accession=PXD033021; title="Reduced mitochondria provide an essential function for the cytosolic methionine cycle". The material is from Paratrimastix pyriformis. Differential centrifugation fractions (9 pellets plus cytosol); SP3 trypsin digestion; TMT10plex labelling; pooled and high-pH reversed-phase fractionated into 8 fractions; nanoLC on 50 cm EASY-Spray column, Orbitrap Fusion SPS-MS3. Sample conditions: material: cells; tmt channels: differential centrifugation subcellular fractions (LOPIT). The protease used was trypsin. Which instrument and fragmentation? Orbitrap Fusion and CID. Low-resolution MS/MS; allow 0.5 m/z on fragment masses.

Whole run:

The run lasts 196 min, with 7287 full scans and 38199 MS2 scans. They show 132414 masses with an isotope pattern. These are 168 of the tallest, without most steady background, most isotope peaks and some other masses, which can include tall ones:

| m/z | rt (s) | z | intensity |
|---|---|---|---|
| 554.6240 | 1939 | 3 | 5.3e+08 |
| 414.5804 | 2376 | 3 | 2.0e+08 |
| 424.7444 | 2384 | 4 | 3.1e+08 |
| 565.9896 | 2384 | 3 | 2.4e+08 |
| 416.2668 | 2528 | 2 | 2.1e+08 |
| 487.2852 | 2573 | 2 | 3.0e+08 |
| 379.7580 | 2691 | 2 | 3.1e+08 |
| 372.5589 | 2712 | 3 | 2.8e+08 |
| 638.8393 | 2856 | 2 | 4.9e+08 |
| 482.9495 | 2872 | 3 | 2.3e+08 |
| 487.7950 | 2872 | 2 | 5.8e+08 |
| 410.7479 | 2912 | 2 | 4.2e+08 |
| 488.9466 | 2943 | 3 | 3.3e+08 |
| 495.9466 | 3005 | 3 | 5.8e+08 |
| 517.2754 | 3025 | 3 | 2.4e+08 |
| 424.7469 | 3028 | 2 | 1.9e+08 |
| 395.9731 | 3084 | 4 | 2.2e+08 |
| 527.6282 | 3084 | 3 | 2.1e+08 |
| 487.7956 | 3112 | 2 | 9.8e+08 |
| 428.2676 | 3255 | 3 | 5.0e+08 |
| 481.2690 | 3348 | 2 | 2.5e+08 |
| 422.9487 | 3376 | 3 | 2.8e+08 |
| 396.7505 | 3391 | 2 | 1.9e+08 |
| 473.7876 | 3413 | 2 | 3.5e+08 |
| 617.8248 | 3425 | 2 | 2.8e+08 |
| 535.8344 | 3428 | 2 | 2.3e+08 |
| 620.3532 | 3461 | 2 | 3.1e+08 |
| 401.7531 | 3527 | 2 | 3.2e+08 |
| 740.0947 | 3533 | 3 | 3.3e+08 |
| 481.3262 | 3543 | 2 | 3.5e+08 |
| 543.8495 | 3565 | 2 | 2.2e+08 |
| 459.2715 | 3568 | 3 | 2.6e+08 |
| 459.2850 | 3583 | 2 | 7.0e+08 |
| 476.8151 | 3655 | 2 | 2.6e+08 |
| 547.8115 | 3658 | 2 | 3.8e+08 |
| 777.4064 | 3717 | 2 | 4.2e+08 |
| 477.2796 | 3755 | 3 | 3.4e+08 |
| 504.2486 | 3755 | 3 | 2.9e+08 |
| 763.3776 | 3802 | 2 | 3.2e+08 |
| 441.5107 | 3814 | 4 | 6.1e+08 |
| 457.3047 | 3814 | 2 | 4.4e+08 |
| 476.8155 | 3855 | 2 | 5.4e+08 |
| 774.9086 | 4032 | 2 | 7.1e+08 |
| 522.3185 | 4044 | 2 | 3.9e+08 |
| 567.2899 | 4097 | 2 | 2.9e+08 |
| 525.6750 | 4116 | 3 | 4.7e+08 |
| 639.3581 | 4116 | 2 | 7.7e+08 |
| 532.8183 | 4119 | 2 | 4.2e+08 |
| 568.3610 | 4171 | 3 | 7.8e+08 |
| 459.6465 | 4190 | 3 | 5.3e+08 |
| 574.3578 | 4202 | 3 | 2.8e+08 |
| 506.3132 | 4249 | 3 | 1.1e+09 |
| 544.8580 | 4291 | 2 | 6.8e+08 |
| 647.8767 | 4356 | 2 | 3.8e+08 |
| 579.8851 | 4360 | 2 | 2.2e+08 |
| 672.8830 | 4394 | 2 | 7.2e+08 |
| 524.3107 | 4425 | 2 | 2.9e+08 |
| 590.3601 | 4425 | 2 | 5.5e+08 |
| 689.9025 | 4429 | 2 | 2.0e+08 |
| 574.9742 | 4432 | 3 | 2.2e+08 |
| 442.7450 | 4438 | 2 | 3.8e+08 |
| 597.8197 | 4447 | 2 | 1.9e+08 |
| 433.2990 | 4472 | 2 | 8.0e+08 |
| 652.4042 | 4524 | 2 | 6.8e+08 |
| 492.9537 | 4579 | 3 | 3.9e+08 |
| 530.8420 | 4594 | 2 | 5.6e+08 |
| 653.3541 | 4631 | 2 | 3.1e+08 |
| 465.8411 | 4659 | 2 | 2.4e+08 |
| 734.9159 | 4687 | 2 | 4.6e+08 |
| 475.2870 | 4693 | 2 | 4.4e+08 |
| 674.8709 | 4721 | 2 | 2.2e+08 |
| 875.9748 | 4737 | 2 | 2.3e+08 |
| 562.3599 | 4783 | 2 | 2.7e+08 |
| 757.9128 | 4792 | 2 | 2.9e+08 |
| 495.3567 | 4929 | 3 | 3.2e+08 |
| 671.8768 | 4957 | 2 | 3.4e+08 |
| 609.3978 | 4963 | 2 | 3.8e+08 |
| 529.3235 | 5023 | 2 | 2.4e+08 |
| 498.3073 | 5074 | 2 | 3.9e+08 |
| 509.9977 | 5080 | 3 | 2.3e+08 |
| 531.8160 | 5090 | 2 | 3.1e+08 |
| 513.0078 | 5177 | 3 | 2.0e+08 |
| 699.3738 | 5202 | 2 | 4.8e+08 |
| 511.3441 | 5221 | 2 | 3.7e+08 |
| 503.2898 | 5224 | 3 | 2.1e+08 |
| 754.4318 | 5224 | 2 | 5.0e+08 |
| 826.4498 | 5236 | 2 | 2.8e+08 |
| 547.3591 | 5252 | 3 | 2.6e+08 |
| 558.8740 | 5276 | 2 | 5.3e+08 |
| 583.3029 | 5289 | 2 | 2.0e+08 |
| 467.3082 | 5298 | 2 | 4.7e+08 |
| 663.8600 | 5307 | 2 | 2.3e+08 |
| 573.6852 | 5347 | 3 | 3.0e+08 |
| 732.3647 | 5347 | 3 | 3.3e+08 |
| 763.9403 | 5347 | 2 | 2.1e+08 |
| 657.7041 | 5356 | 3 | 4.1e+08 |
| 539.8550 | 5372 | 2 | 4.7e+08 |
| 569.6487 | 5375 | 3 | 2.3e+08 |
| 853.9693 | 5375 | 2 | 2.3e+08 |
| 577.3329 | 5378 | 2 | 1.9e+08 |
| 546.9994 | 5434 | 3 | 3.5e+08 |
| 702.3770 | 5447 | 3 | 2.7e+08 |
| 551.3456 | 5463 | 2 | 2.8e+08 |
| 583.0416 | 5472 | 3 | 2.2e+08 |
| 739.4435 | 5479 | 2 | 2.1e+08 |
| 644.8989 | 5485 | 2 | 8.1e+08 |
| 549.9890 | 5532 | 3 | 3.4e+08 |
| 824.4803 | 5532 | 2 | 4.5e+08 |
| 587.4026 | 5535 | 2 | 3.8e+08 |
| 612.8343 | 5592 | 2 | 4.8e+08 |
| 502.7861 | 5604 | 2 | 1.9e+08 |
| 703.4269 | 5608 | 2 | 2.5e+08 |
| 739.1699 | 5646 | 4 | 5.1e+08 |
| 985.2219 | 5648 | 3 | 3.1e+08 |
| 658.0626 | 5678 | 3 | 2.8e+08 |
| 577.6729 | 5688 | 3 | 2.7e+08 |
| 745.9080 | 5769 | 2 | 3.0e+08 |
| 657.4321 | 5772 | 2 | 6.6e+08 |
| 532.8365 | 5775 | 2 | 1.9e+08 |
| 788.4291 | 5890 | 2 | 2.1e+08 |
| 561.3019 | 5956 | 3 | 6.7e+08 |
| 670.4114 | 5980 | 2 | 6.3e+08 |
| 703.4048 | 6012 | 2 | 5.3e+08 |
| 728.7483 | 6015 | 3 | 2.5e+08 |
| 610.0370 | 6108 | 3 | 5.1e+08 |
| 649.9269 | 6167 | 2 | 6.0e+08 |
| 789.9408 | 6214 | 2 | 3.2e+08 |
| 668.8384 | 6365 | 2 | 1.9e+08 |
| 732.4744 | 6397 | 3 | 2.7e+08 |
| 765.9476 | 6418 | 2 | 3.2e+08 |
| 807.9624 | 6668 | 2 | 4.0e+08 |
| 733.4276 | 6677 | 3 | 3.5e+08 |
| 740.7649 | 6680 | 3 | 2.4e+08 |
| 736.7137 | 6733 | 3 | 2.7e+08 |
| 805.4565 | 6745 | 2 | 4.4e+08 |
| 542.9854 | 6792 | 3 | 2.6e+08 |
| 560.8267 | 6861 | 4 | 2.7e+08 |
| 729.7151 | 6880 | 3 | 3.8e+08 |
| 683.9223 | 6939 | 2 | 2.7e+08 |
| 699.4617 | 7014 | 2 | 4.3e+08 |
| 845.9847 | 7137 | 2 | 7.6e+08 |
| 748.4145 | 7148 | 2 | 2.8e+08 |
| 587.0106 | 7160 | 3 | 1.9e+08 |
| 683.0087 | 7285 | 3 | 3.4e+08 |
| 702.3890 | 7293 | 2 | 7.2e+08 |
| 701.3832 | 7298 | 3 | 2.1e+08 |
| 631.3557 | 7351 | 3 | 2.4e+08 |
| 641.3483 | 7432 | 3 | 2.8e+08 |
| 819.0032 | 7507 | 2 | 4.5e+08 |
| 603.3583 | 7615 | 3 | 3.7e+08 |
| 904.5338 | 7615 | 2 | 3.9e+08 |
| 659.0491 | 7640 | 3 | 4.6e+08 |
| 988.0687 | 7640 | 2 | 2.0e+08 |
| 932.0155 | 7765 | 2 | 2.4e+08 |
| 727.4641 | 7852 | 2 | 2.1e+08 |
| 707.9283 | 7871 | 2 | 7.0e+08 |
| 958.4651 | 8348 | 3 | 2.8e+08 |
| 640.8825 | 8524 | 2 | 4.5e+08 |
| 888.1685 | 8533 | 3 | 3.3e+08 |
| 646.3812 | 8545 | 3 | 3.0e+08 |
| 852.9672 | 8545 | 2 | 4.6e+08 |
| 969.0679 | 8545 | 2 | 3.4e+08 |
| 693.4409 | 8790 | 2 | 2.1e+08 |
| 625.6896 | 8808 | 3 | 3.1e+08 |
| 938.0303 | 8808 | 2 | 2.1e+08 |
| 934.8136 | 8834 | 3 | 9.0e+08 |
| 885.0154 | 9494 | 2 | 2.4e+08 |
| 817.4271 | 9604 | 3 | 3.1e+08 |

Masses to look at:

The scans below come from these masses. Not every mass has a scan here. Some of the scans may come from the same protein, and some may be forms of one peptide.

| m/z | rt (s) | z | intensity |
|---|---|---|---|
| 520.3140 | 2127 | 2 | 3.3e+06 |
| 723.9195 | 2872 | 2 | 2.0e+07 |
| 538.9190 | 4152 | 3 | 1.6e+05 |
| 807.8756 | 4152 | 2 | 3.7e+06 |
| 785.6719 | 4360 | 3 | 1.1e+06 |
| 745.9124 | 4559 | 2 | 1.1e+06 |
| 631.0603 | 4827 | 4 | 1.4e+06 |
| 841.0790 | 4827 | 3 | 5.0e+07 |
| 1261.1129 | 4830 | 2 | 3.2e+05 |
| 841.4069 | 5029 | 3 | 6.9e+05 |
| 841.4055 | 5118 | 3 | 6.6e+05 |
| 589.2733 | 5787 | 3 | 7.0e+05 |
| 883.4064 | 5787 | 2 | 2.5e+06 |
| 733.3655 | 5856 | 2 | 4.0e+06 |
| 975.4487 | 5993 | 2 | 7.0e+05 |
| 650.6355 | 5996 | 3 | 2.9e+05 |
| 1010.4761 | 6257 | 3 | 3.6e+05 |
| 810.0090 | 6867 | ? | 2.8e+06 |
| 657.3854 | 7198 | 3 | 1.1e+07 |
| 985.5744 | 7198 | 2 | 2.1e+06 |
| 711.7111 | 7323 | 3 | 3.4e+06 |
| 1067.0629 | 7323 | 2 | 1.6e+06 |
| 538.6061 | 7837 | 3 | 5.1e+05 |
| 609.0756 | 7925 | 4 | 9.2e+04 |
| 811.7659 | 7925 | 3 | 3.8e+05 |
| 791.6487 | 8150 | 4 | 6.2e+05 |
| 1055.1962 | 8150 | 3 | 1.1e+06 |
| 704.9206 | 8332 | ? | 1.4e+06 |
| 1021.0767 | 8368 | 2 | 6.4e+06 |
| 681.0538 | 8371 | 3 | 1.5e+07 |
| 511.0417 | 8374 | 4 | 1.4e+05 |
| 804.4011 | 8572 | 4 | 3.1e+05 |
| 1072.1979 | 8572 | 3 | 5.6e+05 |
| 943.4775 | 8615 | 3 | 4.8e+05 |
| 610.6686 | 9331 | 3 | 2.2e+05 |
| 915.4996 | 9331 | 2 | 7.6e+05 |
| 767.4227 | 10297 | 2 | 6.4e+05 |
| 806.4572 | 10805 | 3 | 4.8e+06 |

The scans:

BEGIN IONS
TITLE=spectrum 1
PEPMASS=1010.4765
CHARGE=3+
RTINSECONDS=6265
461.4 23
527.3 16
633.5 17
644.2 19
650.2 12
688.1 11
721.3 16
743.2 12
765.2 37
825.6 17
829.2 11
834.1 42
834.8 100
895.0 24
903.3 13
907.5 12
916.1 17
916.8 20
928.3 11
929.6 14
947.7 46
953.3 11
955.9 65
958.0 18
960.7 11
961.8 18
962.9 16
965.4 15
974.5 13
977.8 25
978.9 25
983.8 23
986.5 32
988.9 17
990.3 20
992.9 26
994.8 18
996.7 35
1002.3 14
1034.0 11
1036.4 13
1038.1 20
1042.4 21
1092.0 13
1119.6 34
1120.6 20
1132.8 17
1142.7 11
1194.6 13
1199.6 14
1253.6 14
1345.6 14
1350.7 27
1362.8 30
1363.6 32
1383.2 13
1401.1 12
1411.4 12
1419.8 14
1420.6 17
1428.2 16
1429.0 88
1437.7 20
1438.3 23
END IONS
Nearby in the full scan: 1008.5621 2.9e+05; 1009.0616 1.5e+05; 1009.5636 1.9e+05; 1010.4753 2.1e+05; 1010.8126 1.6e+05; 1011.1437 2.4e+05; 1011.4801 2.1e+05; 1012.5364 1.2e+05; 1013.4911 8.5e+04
Peptide matches:
1) [+229.1629]-TLTVTTTGDQDYSFYGERPC[+57.0215]AFDR - strong
Peak identities: {"461.4": "y7^2", "765.2": "y6", "829.2": "y21^3", "834.8": "y13^2", "929.6": "b7-18", "947.7": "b7", "955.9": "y15^2", "1119.6": "b9", "1120.6": "b9 M+1", "1362.8": "b11", "1363.6": "b11 M+1", "1428.2": "b23^2"}

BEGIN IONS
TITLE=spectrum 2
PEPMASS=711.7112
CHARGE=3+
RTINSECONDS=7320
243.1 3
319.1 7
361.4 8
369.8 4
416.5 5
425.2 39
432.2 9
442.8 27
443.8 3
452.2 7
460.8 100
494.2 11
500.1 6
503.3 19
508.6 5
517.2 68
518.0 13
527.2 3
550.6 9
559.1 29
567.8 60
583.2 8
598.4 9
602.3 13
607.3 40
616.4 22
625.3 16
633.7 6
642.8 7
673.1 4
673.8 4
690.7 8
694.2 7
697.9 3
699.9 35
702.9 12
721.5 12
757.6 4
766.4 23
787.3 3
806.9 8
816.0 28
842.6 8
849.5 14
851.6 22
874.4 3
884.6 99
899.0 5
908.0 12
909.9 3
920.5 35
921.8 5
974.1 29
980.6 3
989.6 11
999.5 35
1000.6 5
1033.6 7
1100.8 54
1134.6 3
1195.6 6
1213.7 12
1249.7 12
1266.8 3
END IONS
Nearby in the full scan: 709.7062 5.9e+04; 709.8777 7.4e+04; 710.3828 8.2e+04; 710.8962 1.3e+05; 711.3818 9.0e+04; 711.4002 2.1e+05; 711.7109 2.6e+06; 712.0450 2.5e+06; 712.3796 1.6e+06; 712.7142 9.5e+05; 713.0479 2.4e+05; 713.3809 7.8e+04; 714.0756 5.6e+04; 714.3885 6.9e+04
Peptide matches:
1) [+229.1629]-TYLNQALTDPNAVALYH - very strong
Peak identities: {"319.1": "y2", "361.4": "b4^2", "425.2": "b5^2", "432.2": "y3", "442.8": "y8^2", "460.8": "b6^2", "494.2": "b2", "503.3": "y4", "550.6": "y10^2", "559.1": "b8-18^2", "567.8": "b8^2", "598.4": "y11-18^2", "602.3": "y5", "607.3": "b3 or y11^2", "616.4": "b9-18^2", "625.3": "b9^2", "642.8": "y12^2", "697.9": "y13-18^2", "721.5": "b4", "757.6": "b12-18^2", "766.4": "b12^2", "787.3": "y7", "806.9": "b13-18^2", "816.0": "b13^2", "842.6": "b14-18^2", "849.5": "b5", "851.6": "b14^2", "884.6": "y8", "908.0": "b15^2", "920.5": "b6", "980.6": "b16-18^2", "989.6": "b16^2", "999.5": "y9", "1000.6": "y9 M+1", "1033.6": "b7", "1100.8": "y10", "1134.6": "b8", "1195.6": "y11-18", "1213.7": "y11", "1249.7": "b9"}

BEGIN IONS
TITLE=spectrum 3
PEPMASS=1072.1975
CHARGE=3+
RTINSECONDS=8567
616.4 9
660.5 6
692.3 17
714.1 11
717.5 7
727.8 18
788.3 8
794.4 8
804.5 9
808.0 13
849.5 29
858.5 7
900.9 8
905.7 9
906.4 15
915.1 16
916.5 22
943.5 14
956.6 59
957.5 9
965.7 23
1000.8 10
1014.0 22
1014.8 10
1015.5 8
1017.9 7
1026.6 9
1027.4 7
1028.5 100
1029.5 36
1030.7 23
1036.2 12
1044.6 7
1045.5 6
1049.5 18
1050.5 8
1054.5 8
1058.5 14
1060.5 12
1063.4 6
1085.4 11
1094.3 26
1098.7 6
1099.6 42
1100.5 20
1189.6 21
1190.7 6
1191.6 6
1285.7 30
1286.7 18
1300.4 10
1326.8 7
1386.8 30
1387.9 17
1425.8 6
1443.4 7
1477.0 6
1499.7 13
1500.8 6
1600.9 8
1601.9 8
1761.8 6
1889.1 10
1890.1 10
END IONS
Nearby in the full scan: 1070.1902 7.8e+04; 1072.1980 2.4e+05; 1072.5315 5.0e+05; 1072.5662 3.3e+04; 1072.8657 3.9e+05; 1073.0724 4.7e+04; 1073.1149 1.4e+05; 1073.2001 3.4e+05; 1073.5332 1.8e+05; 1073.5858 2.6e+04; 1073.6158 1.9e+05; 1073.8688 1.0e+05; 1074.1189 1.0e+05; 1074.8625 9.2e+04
Peptide matches:
1) [+229.1629]-LTSEGAQIC[+57.0215]HGAC[+57.0215]TLTWAPWEWVGVR - very strong
Peak identities: {"616.4": "y5", "660.5": "b4", "692.3": "b11^2", "717.5": "b5", "727.8": "b12^2", "788.3": "b6", "808.0": "b13^2", "849.5": "b14-18^2", "858.5": "b14^2", "915.1": "b15^2", "916.5": "b7 or y15^2", "956.6": "b16-18^2", "965.7": "b16^2", "1014.0": "y17^2", "1028.5": "y8", "1049.5": "b17-18^2", "1058.5": "b17^2", "1094.3": "b18^2", "1099.6": "y9", "1100.5": "y9 M+1", "1189.6": "b9", "1190.7": "b9 M+1", "1285.7": "y10", "1286.7": "y10 M+1", "1300.4": "b21^2", "1326.8": "b10", "1386.8": "y11", "1387.9": "y11 M+1", "1499.7": "y12", "1500.8": "y12 M+1", "1600.9": "y13", "1601.9": "y13 M+1"}

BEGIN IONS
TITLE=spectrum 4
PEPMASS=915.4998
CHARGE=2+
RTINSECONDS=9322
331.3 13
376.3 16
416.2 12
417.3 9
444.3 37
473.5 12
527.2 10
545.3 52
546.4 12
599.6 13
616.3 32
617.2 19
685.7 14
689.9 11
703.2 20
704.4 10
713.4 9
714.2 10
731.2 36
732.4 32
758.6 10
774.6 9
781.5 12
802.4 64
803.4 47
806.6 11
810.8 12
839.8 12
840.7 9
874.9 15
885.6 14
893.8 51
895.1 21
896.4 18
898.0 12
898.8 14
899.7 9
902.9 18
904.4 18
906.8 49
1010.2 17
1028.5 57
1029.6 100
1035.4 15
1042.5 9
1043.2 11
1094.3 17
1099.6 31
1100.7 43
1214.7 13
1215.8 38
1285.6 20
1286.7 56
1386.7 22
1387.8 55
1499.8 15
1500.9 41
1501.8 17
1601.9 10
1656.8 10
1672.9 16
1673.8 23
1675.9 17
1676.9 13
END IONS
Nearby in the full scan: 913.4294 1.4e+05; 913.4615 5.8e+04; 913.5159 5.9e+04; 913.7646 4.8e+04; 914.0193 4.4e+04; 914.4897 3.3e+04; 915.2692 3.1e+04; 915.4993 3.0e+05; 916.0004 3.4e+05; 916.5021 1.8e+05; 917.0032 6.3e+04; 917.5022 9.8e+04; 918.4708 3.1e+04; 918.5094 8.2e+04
Compared with scan 3, the neutral mass is about 1384.59 Da lighter. The peaks in common include that scan's y5, y8, y9, y10 and y11.
Peptide matches:
1) [+229.1629]-TLTWAPWEWVGVR - very strong
Peak identities: {"331.3": "y3 or b1", "416.2": "a2", "444.3": "b2", "527.2": "b3-18", "545.3": "b3", "546.4": "b3 M+1", "616.3": "y5", "713.4": "b4-18", "802.4": "b5", "906.8": "p-18^2", "1028.5": "y8", "1099.6": "y9", "1214.7": "b8", "1285.6": "y10", "1386.7": "y11", "1499.8": "y12 or b10"}

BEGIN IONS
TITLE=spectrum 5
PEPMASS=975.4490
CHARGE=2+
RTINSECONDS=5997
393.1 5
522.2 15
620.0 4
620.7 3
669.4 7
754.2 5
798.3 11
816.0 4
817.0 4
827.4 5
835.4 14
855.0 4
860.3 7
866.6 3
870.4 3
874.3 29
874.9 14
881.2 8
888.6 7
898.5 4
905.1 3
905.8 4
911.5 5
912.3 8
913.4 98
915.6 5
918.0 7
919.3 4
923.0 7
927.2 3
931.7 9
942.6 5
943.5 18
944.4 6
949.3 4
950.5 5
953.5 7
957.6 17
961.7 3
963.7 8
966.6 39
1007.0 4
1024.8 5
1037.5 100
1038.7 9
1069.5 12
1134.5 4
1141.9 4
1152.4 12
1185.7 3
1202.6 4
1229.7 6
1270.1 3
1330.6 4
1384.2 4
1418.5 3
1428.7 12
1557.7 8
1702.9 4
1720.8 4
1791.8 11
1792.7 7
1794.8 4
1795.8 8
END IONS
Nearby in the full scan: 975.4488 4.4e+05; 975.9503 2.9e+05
Peptide matches:
1) [+229.1629]-YEFEDGVC[+57.0215]TGGFRPS - very strong
Peak identities: {"393.1": "b1", "522.2": "b2", "669.4": "b3", "798.3": "b4", "874.3": "b13^2", "881.2": "y8", "913.4": "b5", "942.6": "a6", "966.6": "p-18^2", "1037.5": "y10", "1038.7": "y10 M+1", "1069.5": "b7", "1134.5": "y11-18", "1152.4": "y11", "1229.7": "b8", "1330.6": "b9", "1428.7": "y13", "1557.7": "y14"}

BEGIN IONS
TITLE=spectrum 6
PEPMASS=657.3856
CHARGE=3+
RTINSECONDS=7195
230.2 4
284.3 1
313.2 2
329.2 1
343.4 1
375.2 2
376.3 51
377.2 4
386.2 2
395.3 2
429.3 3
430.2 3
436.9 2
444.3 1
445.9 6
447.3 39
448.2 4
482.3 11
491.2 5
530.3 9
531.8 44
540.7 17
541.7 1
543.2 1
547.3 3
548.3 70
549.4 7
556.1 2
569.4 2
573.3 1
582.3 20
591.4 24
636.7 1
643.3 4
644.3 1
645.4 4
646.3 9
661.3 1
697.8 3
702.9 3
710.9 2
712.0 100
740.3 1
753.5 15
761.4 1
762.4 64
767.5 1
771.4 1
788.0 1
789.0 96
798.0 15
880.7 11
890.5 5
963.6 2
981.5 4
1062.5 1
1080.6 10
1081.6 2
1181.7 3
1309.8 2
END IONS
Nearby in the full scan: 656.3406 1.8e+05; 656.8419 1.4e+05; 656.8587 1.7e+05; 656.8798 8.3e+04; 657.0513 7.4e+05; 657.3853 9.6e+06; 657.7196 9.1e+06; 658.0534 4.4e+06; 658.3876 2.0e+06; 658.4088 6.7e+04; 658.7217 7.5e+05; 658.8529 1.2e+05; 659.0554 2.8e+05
Peptide matches:
1) [+229.1629]-LC[+57.0215]YTITVTQITAK[+229.1629] - very strong
Peak identities: {"376.3": "y1", "377.2": "y1 M+1", "429.3": "y2-18", "445.9": "y6^2", "447.3": "y2", "448.2": "y2 M+1", "482.3": "b6-18^2", "491.2": "b6^2", "530.3": "y3-18", "531.8": "b7-18^2", "540.7": "b7^2", "548.3": "y3", "549.4": "y3 M+1", "582.3": "b8-18^2", "591.4": "b8^2", "646.3": "b9-18^2", "702.9": "b10-18^2", "712.0": "b10^2", "753.5": "b11-18^2", "762.4": "b11^2", "789.0": "b12-18^2", "798.0": "b12^2", "880.7": "b5", "890.5": "y6", "981.5": "b6", "1080.6": "b7", "1081.6": "b7 M+1", "1181.7": "b8"}

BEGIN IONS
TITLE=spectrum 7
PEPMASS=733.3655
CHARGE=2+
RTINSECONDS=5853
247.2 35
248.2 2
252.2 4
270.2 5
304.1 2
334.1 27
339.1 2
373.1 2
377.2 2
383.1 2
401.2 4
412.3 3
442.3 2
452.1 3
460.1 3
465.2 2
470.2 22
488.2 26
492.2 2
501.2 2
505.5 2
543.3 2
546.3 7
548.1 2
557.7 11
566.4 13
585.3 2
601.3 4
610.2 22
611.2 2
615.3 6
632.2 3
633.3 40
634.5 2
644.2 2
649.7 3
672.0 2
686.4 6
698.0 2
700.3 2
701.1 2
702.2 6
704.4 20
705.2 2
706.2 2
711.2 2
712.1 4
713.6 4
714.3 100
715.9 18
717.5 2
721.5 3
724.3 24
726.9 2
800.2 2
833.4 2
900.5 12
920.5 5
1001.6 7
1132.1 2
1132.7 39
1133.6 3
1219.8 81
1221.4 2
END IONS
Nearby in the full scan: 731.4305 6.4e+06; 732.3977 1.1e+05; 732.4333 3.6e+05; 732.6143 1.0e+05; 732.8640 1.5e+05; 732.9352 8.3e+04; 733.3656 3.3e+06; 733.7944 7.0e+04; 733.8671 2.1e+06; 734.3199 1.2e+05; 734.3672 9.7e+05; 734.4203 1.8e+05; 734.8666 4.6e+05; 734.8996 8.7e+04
Peptide matches:
1) [+229.1629]-ASSASVPATMSPM - very strong
Peak identities: {"247.2": "y2", "334.1": "y3", "465.2": "y4", "546.3": "b4", "566.4": "y5", "615.3": "b5-18", "633.3": "b5", "634.5": "b5 M+1", "704.4": "a6", "714.3": "b6-18", "724.3": "p-18^2", "900.5": "b8", "920.5": "y9", "1001.6": "b9", "1132.7": "b10", "1133.6": "b10 M+1", "1219.8": "b11"}

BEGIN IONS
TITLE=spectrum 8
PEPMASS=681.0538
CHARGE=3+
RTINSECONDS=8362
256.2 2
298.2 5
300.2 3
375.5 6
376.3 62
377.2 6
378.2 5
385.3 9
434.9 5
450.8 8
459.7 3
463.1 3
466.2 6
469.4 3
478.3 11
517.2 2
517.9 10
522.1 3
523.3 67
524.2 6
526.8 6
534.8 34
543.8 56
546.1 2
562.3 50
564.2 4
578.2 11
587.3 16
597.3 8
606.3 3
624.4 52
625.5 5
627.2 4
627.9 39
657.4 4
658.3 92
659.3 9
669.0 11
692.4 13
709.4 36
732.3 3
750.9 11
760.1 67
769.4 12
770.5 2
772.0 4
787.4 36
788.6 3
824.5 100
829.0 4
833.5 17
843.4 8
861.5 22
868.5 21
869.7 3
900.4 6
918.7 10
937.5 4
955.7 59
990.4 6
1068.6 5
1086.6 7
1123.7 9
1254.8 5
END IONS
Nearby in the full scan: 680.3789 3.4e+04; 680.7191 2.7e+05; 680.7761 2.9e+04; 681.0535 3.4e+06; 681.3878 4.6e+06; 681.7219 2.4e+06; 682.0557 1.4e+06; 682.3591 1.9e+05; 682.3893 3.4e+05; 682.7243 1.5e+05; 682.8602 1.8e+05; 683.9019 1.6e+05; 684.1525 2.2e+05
Peptide matches:
1) [+229.1629]-DITVPISPAMYTFK[+229.1629] - very strong
Peak identities: {"376.3": "y1", "377.2": "y1 M+1", "459.7": "y5^2", "469.4": "b7-18^2", "478.3": "b7^2", "517.9": "b8-18^2", "523.3": "y2", "524.2": "y2 M+1", "526.8": "b8^2", "534.8": "y7-18^2", "543.8": "y7^2", "562.3": "b9^2", "578.2": "y8-18^2", "587.3": "y8^2", "606.3": "y3-18", "624.4": "y3", "625.5": "y3 M+1", "627.9": "b10^2", "658.3": "b4", "659.3": "b4 M+1", "692.4": "y10^2", "709.4": "b11^2", "750.9": "b12-18^2", "760.1": "b12^2", "769.4": "y4-18", "770.5": "y4-18 M+1", "787.4": "y4", "788.6": "y4 M+1", "824.5": "b13-18^2", "833.5": "b13^2", "868.5": "b6", "900.4": "y5-18", "937.5": "b7-18", "1068.6": "y7-18", "1086.6": "y7", "1123.7": "b9", "1254.8": "b10"}

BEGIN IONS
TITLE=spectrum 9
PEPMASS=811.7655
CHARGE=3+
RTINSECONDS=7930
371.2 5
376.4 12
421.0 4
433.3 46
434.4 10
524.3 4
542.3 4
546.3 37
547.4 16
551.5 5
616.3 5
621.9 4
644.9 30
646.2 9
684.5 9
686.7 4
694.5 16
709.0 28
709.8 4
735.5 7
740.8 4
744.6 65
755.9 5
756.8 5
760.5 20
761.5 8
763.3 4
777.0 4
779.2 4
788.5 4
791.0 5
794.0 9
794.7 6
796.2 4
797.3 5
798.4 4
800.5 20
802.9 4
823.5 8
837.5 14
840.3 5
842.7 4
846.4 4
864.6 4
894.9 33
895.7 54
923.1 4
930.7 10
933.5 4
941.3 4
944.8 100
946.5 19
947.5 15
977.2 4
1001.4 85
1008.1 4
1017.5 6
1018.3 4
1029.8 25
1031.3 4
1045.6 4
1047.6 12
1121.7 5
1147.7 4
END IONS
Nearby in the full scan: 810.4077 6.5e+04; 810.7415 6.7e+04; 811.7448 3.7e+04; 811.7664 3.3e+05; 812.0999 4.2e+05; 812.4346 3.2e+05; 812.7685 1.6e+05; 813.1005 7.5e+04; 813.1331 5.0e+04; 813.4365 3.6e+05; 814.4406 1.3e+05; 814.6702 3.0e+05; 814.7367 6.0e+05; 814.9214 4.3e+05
Peptide matches:
1) [+229.1629]-GFIHGVC[+57.0215]TWEAWDVIGK[+229.1629] - very strong
Peak identities: {"376.4": "y1", "433.3": "y2", "546.3": "y3", "551.5": "b8^2", "684.5": "b4", "709.0": "b10^2", "744.6": "b11^2", "760.5": "y5", "761.5": "y5 M+1", "837.5": "b12^2", "894.9": "b13^2", "944.8": "b14^2", "946.5": "y6", "1001.4": "b15^2", "1017.5": "y7", "1018.3": "y7 M+1", "1029.8": "b16^2"}

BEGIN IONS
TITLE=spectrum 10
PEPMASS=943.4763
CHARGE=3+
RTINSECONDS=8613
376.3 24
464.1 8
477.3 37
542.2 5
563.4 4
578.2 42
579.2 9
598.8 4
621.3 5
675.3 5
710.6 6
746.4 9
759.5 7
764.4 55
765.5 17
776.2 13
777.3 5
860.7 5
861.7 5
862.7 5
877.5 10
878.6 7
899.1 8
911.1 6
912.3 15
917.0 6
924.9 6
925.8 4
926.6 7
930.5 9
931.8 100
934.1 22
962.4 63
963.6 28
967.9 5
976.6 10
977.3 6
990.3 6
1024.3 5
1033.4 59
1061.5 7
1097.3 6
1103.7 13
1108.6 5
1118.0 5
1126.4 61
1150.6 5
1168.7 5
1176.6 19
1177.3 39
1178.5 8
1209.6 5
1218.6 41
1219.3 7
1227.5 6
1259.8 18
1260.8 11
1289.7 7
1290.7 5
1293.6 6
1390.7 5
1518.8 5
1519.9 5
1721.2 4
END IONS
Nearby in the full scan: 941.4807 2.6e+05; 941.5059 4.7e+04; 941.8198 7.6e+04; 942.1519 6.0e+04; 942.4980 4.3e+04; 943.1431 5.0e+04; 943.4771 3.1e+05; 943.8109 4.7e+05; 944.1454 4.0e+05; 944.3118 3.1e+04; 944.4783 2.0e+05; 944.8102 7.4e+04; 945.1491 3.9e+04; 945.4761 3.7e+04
Peptide matches:
1) [+229.1629]-AYPNTWPSLC[+57.0215]VDSC[+57.0215]ALWTTK[+229.1629] - very strong
Peak identities: {"376.3": "y1", "464.1": "b2", "477.3": "y2", "578.2": "y3", "579.2": "y3 M+1", "675.3": "b4", "746.4": "y4-18", "764.4": "y4", "765.5": "y4 M+1", "776.2": "y11-18^2 or b5", "877.5": "y5", "878.6": "y5 M+1", "924.9": "y14-18^2", "930.5": "y6-18", "931.8": "b14-18^2", "934.1": "y14^2", "962.4": "b6", "963.6": "b6 M+1", "976.6": "b15^2", "1033.4": "b16^2", "1108.6": "y7", "1126.4": "b17^2", "1176.6": "b18^2", "1178.5": "y8-17", "1218.6": "b19-18^2", "1259.8": "b9", "1260.8": "b9 M+1", "1293.6": "y9-17", "1518.8": "b11", "1519.9": "b11 M+1"}

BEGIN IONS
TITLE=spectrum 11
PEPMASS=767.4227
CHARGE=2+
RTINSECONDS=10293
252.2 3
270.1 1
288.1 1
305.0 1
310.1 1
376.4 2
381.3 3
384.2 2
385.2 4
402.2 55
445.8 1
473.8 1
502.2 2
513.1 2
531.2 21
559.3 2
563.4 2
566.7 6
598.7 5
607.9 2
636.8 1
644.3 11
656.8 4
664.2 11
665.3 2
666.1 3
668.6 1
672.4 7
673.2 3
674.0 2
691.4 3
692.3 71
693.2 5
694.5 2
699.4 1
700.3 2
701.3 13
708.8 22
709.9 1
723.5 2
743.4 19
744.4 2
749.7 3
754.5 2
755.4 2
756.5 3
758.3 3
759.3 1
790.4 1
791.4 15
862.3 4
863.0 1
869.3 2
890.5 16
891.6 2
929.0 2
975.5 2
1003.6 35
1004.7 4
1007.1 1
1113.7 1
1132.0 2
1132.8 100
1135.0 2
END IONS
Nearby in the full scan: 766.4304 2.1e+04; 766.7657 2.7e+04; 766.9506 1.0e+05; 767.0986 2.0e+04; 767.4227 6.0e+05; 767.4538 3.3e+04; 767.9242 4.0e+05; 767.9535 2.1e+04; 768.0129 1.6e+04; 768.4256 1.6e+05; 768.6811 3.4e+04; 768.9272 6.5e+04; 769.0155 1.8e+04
Peptide matches:
1) [+229.1629]-DTLLAFLEPTAN - very strong
Peak identities: {"384.2": "y4-18", "385.2": "y4-17", "402.2": "y4", "513.1": "y5-18", "531.2": "y5", "559.3": "b3", "644.3": "y6", "672.4": "b4", "743.4": "b5", "744.4": "b5 M+1", "791.4": "y7", "890.5": "b6", "891.6": "b6 M+1", "975.5": "y9", "1003.6": "b7", "1004.7": "b7 M+1", "1132.8": "b8"}

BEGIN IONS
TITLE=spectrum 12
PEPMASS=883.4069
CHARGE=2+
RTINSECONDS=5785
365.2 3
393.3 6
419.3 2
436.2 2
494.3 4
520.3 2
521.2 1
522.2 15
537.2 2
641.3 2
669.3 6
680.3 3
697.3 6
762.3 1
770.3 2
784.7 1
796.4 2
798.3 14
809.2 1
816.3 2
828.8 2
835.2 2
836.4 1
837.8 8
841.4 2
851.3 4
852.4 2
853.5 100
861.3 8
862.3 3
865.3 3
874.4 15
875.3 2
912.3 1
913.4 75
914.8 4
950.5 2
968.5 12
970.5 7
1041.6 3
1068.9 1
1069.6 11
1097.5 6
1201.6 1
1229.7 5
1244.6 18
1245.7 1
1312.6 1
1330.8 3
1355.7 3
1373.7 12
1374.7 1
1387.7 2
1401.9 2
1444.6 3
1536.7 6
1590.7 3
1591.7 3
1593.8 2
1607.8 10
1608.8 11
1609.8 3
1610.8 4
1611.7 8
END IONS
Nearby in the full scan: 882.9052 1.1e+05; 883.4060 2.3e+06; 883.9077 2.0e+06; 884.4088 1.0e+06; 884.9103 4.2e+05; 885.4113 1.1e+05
Relative to scan 5, this peptide measures about 184.08 Da lighter. Recurring here: that scan's b1, b2, b3, b4, b5, b7, b8 and b9. Shifted by that mass: that scan's y8 to 697.3 (y6 here), y10 to 853.5 (y8 here), y11 to 968.5 (y9 here), y13 to 1244.6 (y11 here), y14 to 1373.7 (y12 here).
Peptide matches:
1) [+229.1629]-YEFEDGVC[+57.0215]TGGFR - very strong
Peak identities: {"365.2": "a1", "393.3": "b1", "494.3": "a2", "522.2": "b2", "537.2": "y5", "641.3": "a3", "669.3": "b3", "680.3": "y6-17", "697.3": "y6", "770.3": "a4", "798.3": "b4", "853.5": "y8", "874.4": "p-18^2", "913.4": "b5", "950.5": "y9-18", "968.5": "y9", "970.5": "b6", "1041.6": "a7", "1069.6": "b7", "1097.5": "y10", "1229.7": "b8", "1244.6": "y11", "1245.7": "y11 M+1", "1330.8": "b9", "1355.7": "y12-18", "1373.7": "y12", "1374.7": "y12 M+1", "1387.7": "b10", "1444.6": "b11", "1591.7": "b12"}

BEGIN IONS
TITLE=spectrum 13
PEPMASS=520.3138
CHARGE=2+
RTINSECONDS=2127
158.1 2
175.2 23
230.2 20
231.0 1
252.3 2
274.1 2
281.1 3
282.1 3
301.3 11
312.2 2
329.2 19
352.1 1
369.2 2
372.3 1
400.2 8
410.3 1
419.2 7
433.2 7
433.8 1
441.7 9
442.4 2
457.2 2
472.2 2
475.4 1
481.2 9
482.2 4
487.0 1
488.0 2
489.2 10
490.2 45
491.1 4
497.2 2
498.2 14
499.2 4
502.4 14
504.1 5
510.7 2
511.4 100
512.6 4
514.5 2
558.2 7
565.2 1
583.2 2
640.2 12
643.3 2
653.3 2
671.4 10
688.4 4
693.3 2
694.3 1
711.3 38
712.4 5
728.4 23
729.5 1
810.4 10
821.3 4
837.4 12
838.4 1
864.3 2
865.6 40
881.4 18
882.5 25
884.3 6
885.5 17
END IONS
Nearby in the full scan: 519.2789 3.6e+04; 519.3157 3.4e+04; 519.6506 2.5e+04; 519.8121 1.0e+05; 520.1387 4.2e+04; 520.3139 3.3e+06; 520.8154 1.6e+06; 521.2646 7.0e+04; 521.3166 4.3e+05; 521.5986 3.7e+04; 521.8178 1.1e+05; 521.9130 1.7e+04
Peptide matches:
1) [+229.1629]-VAGTIGHR - very strong
Peak identities: {"158.1": "y1-17", "175.2": "y1", "301.3": "a1", "312.2": "y2", "329.2": "b1", "369.2": "y3", "400.2": "b2", "433.2": "b7^2", "457.2": "b3", "511.4": "p-18^2", "558.2": "b4", "640.2": "y6", "671.4": "b5", "711.3": "y7", "712.4": "y7 M+1", "728.4": "b6", "729.5": "b6 M+1", "865.6": "b7"}

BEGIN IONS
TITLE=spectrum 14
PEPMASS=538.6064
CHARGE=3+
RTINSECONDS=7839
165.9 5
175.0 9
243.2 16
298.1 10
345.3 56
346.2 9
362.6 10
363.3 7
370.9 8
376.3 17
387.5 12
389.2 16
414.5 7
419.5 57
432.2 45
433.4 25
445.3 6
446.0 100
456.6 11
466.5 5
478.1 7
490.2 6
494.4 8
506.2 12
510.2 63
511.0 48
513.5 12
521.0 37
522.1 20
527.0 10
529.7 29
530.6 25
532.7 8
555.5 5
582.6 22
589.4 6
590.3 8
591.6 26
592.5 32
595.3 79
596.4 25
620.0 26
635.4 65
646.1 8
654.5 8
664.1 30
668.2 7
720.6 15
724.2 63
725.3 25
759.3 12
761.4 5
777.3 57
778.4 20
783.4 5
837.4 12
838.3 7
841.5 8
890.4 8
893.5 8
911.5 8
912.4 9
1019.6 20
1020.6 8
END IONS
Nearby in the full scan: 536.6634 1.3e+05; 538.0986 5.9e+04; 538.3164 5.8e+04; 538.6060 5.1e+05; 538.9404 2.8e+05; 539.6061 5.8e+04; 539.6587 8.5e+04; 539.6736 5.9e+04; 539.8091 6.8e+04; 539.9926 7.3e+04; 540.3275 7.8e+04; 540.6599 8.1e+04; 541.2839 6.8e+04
Peptide matches:
1) TC[+57.0215]TVMALLEYSGIR - very strong
Peak identities: {"175.0": "y1", "298.1": "y5^2", "345.3": "y3", "389.2": "b7^2", "419.5": "y7^2", "432.2": "y4", "446.0": "b8^2", "510.2": "b9^2", "532.7": "p-18^3", "595.3": "y5", "596.4": "y5 M+1", "635.4": "b11^2", "664.1": "b12^2 or b6", "720.6": "b13^2", "724.2": "y6", "725.3": "y6 M+1", "759.3": "b7-18", "777.3": "b7", "778.4": "b7 M+1", "837.4": "y7", "838.3": "y7 M+1", "890.4": "b8", "1019.6": "b9", "1020.6": "b9 M+1"}

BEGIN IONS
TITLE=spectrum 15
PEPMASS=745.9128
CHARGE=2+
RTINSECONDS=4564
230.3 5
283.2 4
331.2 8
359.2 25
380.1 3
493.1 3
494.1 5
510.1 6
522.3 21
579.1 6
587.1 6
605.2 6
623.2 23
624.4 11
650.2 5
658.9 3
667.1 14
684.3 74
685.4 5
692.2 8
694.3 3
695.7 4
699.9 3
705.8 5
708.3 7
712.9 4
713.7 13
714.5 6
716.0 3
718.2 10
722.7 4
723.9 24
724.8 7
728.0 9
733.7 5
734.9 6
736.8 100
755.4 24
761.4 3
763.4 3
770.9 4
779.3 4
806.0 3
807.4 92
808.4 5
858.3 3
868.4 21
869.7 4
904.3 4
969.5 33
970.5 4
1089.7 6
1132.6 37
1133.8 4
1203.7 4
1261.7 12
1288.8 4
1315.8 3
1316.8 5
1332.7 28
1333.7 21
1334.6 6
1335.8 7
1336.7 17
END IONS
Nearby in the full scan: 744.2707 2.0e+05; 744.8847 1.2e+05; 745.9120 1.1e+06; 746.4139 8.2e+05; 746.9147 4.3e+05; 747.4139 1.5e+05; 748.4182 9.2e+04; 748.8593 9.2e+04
Peptide matches:
1) [+229.1629]-EYTLAPGQNLR - very strong
Peak identities: {"331.2": "a1", "359.2": "b1", "522.3": "b2", "605.2": "b3-18", "623.2": "b3", "624.4": "b3 M+1", "684.3": "y6", "685.4": "y6 M+1", "718.2": "b4-18", "736.8": "p-18^2", "755.4": "y7", "807.4": "b5", "808.4": "b5 M+1", "868.4": "y8", "969.5": "y9", "970.5": "y9 M+1", "1132.6": "y10", "1203.7": "b9", "1316.8": "b10"}

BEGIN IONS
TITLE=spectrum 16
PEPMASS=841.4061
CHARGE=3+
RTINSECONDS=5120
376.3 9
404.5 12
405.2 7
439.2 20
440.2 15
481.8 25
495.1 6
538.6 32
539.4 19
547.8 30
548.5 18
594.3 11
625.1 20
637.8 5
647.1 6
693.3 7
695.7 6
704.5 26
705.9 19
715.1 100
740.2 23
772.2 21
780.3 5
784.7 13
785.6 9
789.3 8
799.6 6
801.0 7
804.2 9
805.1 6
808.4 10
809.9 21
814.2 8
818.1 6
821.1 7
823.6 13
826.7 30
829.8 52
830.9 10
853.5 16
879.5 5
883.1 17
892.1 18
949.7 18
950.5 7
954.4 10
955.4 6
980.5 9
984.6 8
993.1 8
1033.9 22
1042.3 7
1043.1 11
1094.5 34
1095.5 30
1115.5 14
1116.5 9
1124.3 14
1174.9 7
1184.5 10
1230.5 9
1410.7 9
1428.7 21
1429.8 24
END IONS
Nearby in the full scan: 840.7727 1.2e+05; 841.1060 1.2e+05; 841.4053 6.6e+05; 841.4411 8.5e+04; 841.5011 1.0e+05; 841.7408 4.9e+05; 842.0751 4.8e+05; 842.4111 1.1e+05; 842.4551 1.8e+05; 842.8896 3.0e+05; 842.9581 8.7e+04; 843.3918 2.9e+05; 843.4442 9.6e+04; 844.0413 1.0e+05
Peptide matches: unidentified

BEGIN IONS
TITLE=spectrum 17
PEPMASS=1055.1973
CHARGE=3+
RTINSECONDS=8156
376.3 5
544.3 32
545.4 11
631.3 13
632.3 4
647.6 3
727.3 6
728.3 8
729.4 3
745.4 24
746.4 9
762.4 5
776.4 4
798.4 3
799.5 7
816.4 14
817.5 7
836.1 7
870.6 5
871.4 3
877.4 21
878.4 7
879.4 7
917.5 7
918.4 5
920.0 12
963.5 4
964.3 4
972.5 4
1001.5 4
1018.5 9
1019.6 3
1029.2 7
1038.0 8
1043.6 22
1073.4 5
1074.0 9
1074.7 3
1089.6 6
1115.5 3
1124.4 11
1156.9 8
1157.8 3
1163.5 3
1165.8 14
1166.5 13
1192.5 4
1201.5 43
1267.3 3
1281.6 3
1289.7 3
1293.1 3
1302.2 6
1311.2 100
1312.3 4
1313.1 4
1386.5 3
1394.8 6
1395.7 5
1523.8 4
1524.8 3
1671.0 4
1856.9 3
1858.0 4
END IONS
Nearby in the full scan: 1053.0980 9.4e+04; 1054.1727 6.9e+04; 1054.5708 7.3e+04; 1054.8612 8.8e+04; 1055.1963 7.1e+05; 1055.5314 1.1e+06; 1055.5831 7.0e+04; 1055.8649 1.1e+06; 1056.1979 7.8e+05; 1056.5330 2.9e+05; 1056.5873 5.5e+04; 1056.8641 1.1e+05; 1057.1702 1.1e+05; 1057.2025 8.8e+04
Peptide matches:
1) [+229.1629]-GEQMTTPGSYIEFSVSMATTANSPAK[+229.1629] - very strong
Peak identities: {"376.3": "y1", "544.3": "b3 or y3", "631.3": "y4", "632.3": "y4 M+1", "727.3": "y5-18", "728.3": "y5-17", "729.4": "y5-17 M+1", "745.4": "y5", "746.4": "y5 M+1", "776.4": "b5", "798.4": "y6-18", "799.5": "y6-17", "816.4": "y6", "817.5": "y6 M+1", "836.1": "b13^2", "870.6": "b14-18^2", "877.4": "b6", "878.4": "b6 M+1", "917.5": "y7", "918.4": "y7 M+1", "920.0": "b15-18^2", "963.5": "b16-18^2", "972.5": "b16^2", "1001.5": "y8-17", "1018.5": "y8", "1019.6": "y8 M+1", "1038.0": "b17^2", "1073.4": "b18^2", "1089.6": "y9", "1124.4": "b19^2", "1165.8": "b20-18^2", "1201.5": "b21-18^2", "1281.6": "b10", "1289.7": "y11-18", "1523.8": "b12", "1524.8": "b12 M+1", "1856.9": "b15", "1858.0": "b15 M+1"}

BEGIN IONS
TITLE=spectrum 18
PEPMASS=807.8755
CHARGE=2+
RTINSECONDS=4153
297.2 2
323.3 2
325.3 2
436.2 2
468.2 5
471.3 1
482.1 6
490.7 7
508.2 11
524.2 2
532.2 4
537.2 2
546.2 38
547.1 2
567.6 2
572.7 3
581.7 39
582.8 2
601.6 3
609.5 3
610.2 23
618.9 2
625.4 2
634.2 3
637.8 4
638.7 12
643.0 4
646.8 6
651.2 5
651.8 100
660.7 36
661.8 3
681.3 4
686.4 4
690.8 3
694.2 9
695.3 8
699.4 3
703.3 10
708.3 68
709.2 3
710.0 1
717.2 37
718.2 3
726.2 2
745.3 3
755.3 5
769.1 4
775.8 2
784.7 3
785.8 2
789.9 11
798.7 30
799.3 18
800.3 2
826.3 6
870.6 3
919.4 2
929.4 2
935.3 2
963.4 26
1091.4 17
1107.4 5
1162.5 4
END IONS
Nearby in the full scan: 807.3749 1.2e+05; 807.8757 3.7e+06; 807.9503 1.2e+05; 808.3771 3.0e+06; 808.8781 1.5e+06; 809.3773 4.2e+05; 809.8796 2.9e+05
Peptide matches:
1) [+229.1629]-YDTC[+57.0215]GHQAGTLY - very strong
Peak identities: {"508.2": "b2", "546.2": "b7^2", "581.7": "b8^2", "610.2": "b9^2", "660.7": "b10^2", "717.2": "b11^2", "798.7": "p-18^2", "826.3": "b5", "963.4": "b6", "1091.4": "b7", "1107.4": "y10", "1162.5": "b8"}

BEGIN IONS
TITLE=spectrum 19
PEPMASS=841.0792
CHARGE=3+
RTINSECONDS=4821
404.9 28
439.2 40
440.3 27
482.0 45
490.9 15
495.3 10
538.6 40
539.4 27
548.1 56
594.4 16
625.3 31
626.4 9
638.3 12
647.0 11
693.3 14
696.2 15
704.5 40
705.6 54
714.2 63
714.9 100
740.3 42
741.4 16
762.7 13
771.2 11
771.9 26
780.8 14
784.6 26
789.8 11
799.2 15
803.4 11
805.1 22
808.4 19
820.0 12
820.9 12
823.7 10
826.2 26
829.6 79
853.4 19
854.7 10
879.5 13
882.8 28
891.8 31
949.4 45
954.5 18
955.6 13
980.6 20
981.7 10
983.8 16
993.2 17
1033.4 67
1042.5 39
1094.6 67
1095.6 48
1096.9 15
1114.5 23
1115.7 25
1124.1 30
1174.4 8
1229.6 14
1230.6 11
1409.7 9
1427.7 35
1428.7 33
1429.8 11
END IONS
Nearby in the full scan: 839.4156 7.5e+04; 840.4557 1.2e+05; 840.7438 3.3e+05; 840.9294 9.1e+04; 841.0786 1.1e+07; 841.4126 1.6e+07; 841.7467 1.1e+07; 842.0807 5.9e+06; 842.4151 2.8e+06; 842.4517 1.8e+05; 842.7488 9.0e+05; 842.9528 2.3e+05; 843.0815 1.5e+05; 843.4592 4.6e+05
Peptide matches:
1) [+229.1629]-HQVVDATNPTDC[+57.0215]TLDSVYTR - very strong
Peak identities: {"404.9": "b5^2", "439.2": "y3", "490.9": "b7^2", "495.3": "b2", "538.6": "y4", "548.1": "b8^2", "594.4": "b3", "625.3": "y5", "626.4": "y5 M+1", "647.0": "b10^2", "693.3": "b4", "704.5": "b11^2", "714.2": "y12^2", "740.3": "y6", "741.4": "y6 M+1", "784.6": "b12^2", "808.4": "b5", "853.4": "y7", "879.5": "b6", "891.8": "b14^2", "949.4": "b15^2", "954.5": "y8", "955.6": "y8 M+1", "980.6": "b7", "981.7": "b7 M+1", "1042.5": "b17^2", "1094.6": "b8", "1095.6": "b8 M+1", "1114.5": "y9", "1229.6": "y10", "1230.6": "y10 M+1", "1427.7": "y12", "1428.7": "y12 M+1"}

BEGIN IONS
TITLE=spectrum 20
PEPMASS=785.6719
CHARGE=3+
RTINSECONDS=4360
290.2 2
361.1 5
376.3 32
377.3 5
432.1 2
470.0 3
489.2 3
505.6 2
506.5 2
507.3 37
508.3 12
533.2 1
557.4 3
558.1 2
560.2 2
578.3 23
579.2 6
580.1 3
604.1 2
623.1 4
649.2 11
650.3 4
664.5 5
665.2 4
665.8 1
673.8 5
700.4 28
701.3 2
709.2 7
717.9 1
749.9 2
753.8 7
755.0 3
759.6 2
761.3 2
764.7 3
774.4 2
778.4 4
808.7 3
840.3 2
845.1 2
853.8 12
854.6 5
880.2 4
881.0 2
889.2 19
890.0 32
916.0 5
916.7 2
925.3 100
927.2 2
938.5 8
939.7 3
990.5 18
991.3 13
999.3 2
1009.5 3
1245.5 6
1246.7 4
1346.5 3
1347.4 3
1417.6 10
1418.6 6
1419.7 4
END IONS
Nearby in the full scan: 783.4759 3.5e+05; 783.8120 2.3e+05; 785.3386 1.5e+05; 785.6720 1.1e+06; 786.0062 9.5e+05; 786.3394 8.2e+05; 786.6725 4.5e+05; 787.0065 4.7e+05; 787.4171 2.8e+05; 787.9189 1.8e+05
Peptide matches:
1) [+229.1629]-STC[+57.0215]NM[+15.9949]C[+57.0215]DMTAC[+57.0215]EAAMK[+229.1629] - strong
2) [+229.1629]-STC[+57.0215]NMC[+57.0215]DM[+15.9949]TAC[+57.0215]EAAMK[+229.1629] - very weak
Localization is not certain.
Peak identities for the first candidate: {"376.3": "y1", "377.3": "y1 M+1", "489.2": "y2-18", "507.3": "y2", "508.3": "y2 M+1", "578.3": "b3 or y3", "649.2": "y4", "650.3": "y4 M+1", "673.8": "b9^2", "700.4": "b10-18^2", "709.2": "b10^2", "749.9": "y11-18^2", "778.4": "y5", "853.8": "b12^2", "889.2": "b13^2 or y13^2", "916.0": "b14-18^2", "925.3": "b14^2", "938.5": "y6", "939.7": "y6 M+1", "990.5": "b15^2", "999.3": "b6", "1009.5": "y7", "1245.5": "b8", "1346.5": "b9", "1347.4": "b9 M+1", "1417.6": "b10", "1418.6": "b10 M+1"}

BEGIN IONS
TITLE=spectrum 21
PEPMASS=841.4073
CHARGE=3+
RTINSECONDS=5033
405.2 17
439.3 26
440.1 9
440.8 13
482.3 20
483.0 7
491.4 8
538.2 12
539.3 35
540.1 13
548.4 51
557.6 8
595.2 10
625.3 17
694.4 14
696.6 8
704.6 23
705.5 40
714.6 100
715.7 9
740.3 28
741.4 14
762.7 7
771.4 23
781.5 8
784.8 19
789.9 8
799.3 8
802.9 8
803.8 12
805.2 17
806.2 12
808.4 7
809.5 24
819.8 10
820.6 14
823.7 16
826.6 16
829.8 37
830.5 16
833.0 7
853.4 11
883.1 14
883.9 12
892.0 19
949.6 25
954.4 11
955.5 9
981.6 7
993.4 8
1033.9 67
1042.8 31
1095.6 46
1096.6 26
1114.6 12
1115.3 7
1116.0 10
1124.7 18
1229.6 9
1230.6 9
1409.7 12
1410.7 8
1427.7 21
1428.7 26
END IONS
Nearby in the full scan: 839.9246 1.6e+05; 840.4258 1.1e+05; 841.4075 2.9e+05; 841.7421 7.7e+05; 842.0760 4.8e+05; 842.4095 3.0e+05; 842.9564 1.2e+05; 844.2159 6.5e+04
Against scan 19, the neutral mass is about 0.98 Da heavier. The peaks in common include scan 19's y5, y6, y7, y8, y9, y10, y12 and y12^2.
Peptide matches:
1) [+229.1629]-HQ[+0.9840]VVDATNPTDC[+57.0215]TLDSVYTR - strong
Peak identities: {"405.2": "b5^2", "439.3": "y3", "440.1": "y3 M+1", "440.8": "b6^2", "491.4": "b7^2", "538.2": "y4", "548.4": "b8^2", "625.3": "y5", "694.4": "b4", "714.6": "y12^2", "740.3": "y6", "741.4": "y6 M+1", "771.4": "y13^2", "781.5": "a5", "784.8": "b12^2", "809.5": "b5", "826.6": "b13-18^2", "853.4": "y7", "883.1": "b14-18^2", "892.0": "b14^2", "949.6": "b15^2", "954.4": "y8", "981.6": "b7", "1042.8": "b17^2", "1095.6": "b8", "1096.6": "b8 M+1", "1114.6": "y9", "1229.6": "y10", "1409.7": "y12-18", "1410.7": "y12-18 M+1", "1427.7": "y12"}

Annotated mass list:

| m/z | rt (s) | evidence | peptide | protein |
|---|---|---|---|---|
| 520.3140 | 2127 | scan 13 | [+229.1629]-VAGTIGHR | Tenascin (A0ABQ8UT77) |
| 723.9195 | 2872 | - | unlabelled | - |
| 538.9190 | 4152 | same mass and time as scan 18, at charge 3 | [+229.1629]-YDTC[+57.0215]GHQAGTLY | Tenascin (A0ABQ8UT77) |
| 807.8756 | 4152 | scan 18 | [+229.1629]-YDTC[+57.0215]GHQAGTLY | Tenascin (A0ABQ8UT77) |
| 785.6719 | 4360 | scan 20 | [+229.1629]-STC[+57.0215]NM[+15.9949]C[+57.0215]DMTAC[+57.0215]EAAMK[+229.1629] (site uncertain) | Tenascin (A0ABQ8UT77) |
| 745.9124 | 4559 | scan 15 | [+229.1629]-EYTLAPGQNLR | Tenascin (A0ABQ8UT77) |
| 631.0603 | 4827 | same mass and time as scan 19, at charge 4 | [+229.1629]-HQVVDATNPTDC[+57.0215]TLDSVYTR | Tenascin (A0ABQ8UT77) |
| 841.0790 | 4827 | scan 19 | [+229.1629]-HQVVDATNPTDC[+57.0215]TLDSVYTR | Tenascin (A0ABQ8UT77) |
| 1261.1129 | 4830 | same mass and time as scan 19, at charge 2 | [+229.1629]-HQVVDATNPTDC[+57.0215]TLDSVYTR | Tenascin (A0ABQ8UT77) |
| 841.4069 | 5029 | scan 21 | [+229.1629]-HQ[+0.9840]VVDATNPTDC[+57.0215]TLDSVYTR | Tenascin (A0ABQ8UT77) |
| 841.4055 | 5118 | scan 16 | unlabelled | - |
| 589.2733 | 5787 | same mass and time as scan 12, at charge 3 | [+229.1629]-YEFEDGVC[+57.0215]TGGFR | Tenascin (A0ABQ8UT77) |
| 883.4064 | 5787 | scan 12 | [+229.1629]-YEFEDGVC[+57.0215]TGGFR | Tenascin (A0ABQ8UT77) |
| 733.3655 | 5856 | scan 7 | [+229.1629]-ASSASVPATMSPM | Tenascin (A0ABQ8UT77) |
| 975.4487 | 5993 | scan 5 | [+229.1629]-YEFEDGVC[+57.0215]TGGFRPS | Tenascin (A0ABQ8UT77) |
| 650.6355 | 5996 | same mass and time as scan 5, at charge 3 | [+229.1629]-YEFEDGVC[+57.0215]TGGFRPS | Tenascin (A0ABQ8UT77) |
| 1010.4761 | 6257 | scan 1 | [+229.1629]-TLTVTTTGDQDYSFYGERPC[+57.0215]AFDR | Tenascin (A0ABQ8UT77) |
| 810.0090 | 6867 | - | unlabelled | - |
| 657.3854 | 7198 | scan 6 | [+229.1629]-LC[+57.0215]YTITVTQITAK[+229.1629] | Tenascin (A0ABQ8UT77) |
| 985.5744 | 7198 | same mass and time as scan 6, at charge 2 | [+229.1629]-LC[+57.0215]YTITVTQITAK[+229.1629] | Tenascin (A0ABQ8UT77) |
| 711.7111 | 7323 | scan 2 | [+229.1629]-TYLNQALTDPNAVALYH | Tenascin (A0ABQ8UT77) |
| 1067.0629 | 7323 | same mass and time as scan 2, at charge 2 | [+229.1629]-TYLNQALTDPNAVALYH | Tenascin (A0ABQ8UT77) |
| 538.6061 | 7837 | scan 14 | TC[+57.0215]TVMALLEYSGIR | Tenascin (A0ABQ8UT77) |
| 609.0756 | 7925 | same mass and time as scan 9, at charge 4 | [+229.1629]-GFIHGVC[+57.0215]TWEAWDVIGK[+229.1629] | Tenascin (A0ABQ8UT77) |
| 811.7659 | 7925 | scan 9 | [+229.1629]-GFIHGVC[+57.0215]TWEAWDVIGK[+229.1629] | Tenascin (A0ABQ8UT77) |
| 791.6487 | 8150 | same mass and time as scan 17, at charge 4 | [+229.1629]-GEQMTTPGSYIEFSVSMATTANSPAK[+229.1629] | Tenascin (A0ABQ8UT77) |
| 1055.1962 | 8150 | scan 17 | [+229.1629]-GEQMTTPGSYIEFSVSMATTANSPAK[+229.1629] | Tenascin (A0ABQ8UT77) |
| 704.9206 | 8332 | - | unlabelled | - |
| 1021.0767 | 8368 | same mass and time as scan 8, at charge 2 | [+229.1629]-DITVPISPAMYTFK[+229.1629] | Tenascin (A0ABQ8UT77) |
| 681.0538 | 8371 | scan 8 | [+229.1629]-DITVPISPAMYTFK[+229.1629] | Tenascin (A0ABQ8UT77) |
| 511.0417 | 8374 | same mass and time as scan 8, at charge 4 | [+229.1629]-DITVPISPAMYTFK[+229.1629] | Tenascin (A0ABQ8UT77) |
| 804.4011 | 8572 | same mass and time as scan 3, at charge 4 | [+229.1629]-LTSEGAQIC[+57.0215]HGAC[+57.0215]TLTWAPWEWVGVR | Tenascin (A0ABQ8UT77) |
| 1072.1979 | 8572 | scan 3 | [+229.1629]-LTSEGAQIC[+57.0215]HGAC[+57.0215]TLTWAPWEWVGVR | Tenascin (A0ABQ8UT77) |
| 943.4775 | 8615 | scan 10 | [+229.1629]-AYPNTWPSLC[+57.0215]VDSC[+57.0215]ALWTTK[+229.1629] | Tenascin (A0ABQ8UT77) |
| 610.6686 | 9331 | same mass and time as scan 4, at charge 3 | [+229.1629]-TLTWAPWEWVGVR | Tenascin (A0ABQ8UT77) |
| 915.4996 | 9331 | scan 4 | [+229.1629]-TLTWAPWEWVGVR | Tenascin (A0ABQ8UT77) |
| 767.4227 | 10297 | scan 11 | [+229.1629]-DTLLAFLEPTAN | Tenascin (A0ABQ8UT77) |
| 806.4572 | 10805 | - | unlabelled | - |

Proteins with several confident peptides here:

- Scans 1, 2, 3, 4, 5, 6, 7, 8, 9, 10, 11, 12, 13, 14, 15, 17, 18, 19, 20 and 21: 19 peptides of Tenascin (PAPYR_951, A0ABQ8UT77). These scans cover residues 1902-1918, 2056-2063, 2163-2173, 2206-2225, 2231-2250, 2260-2273, 2313-2362, 2462-2473, 2485-2497, 2601-2640, 3018-3033, 3048-3064, 3073-3084, 3086-3100 and 3528-3540 of its 3574 residues.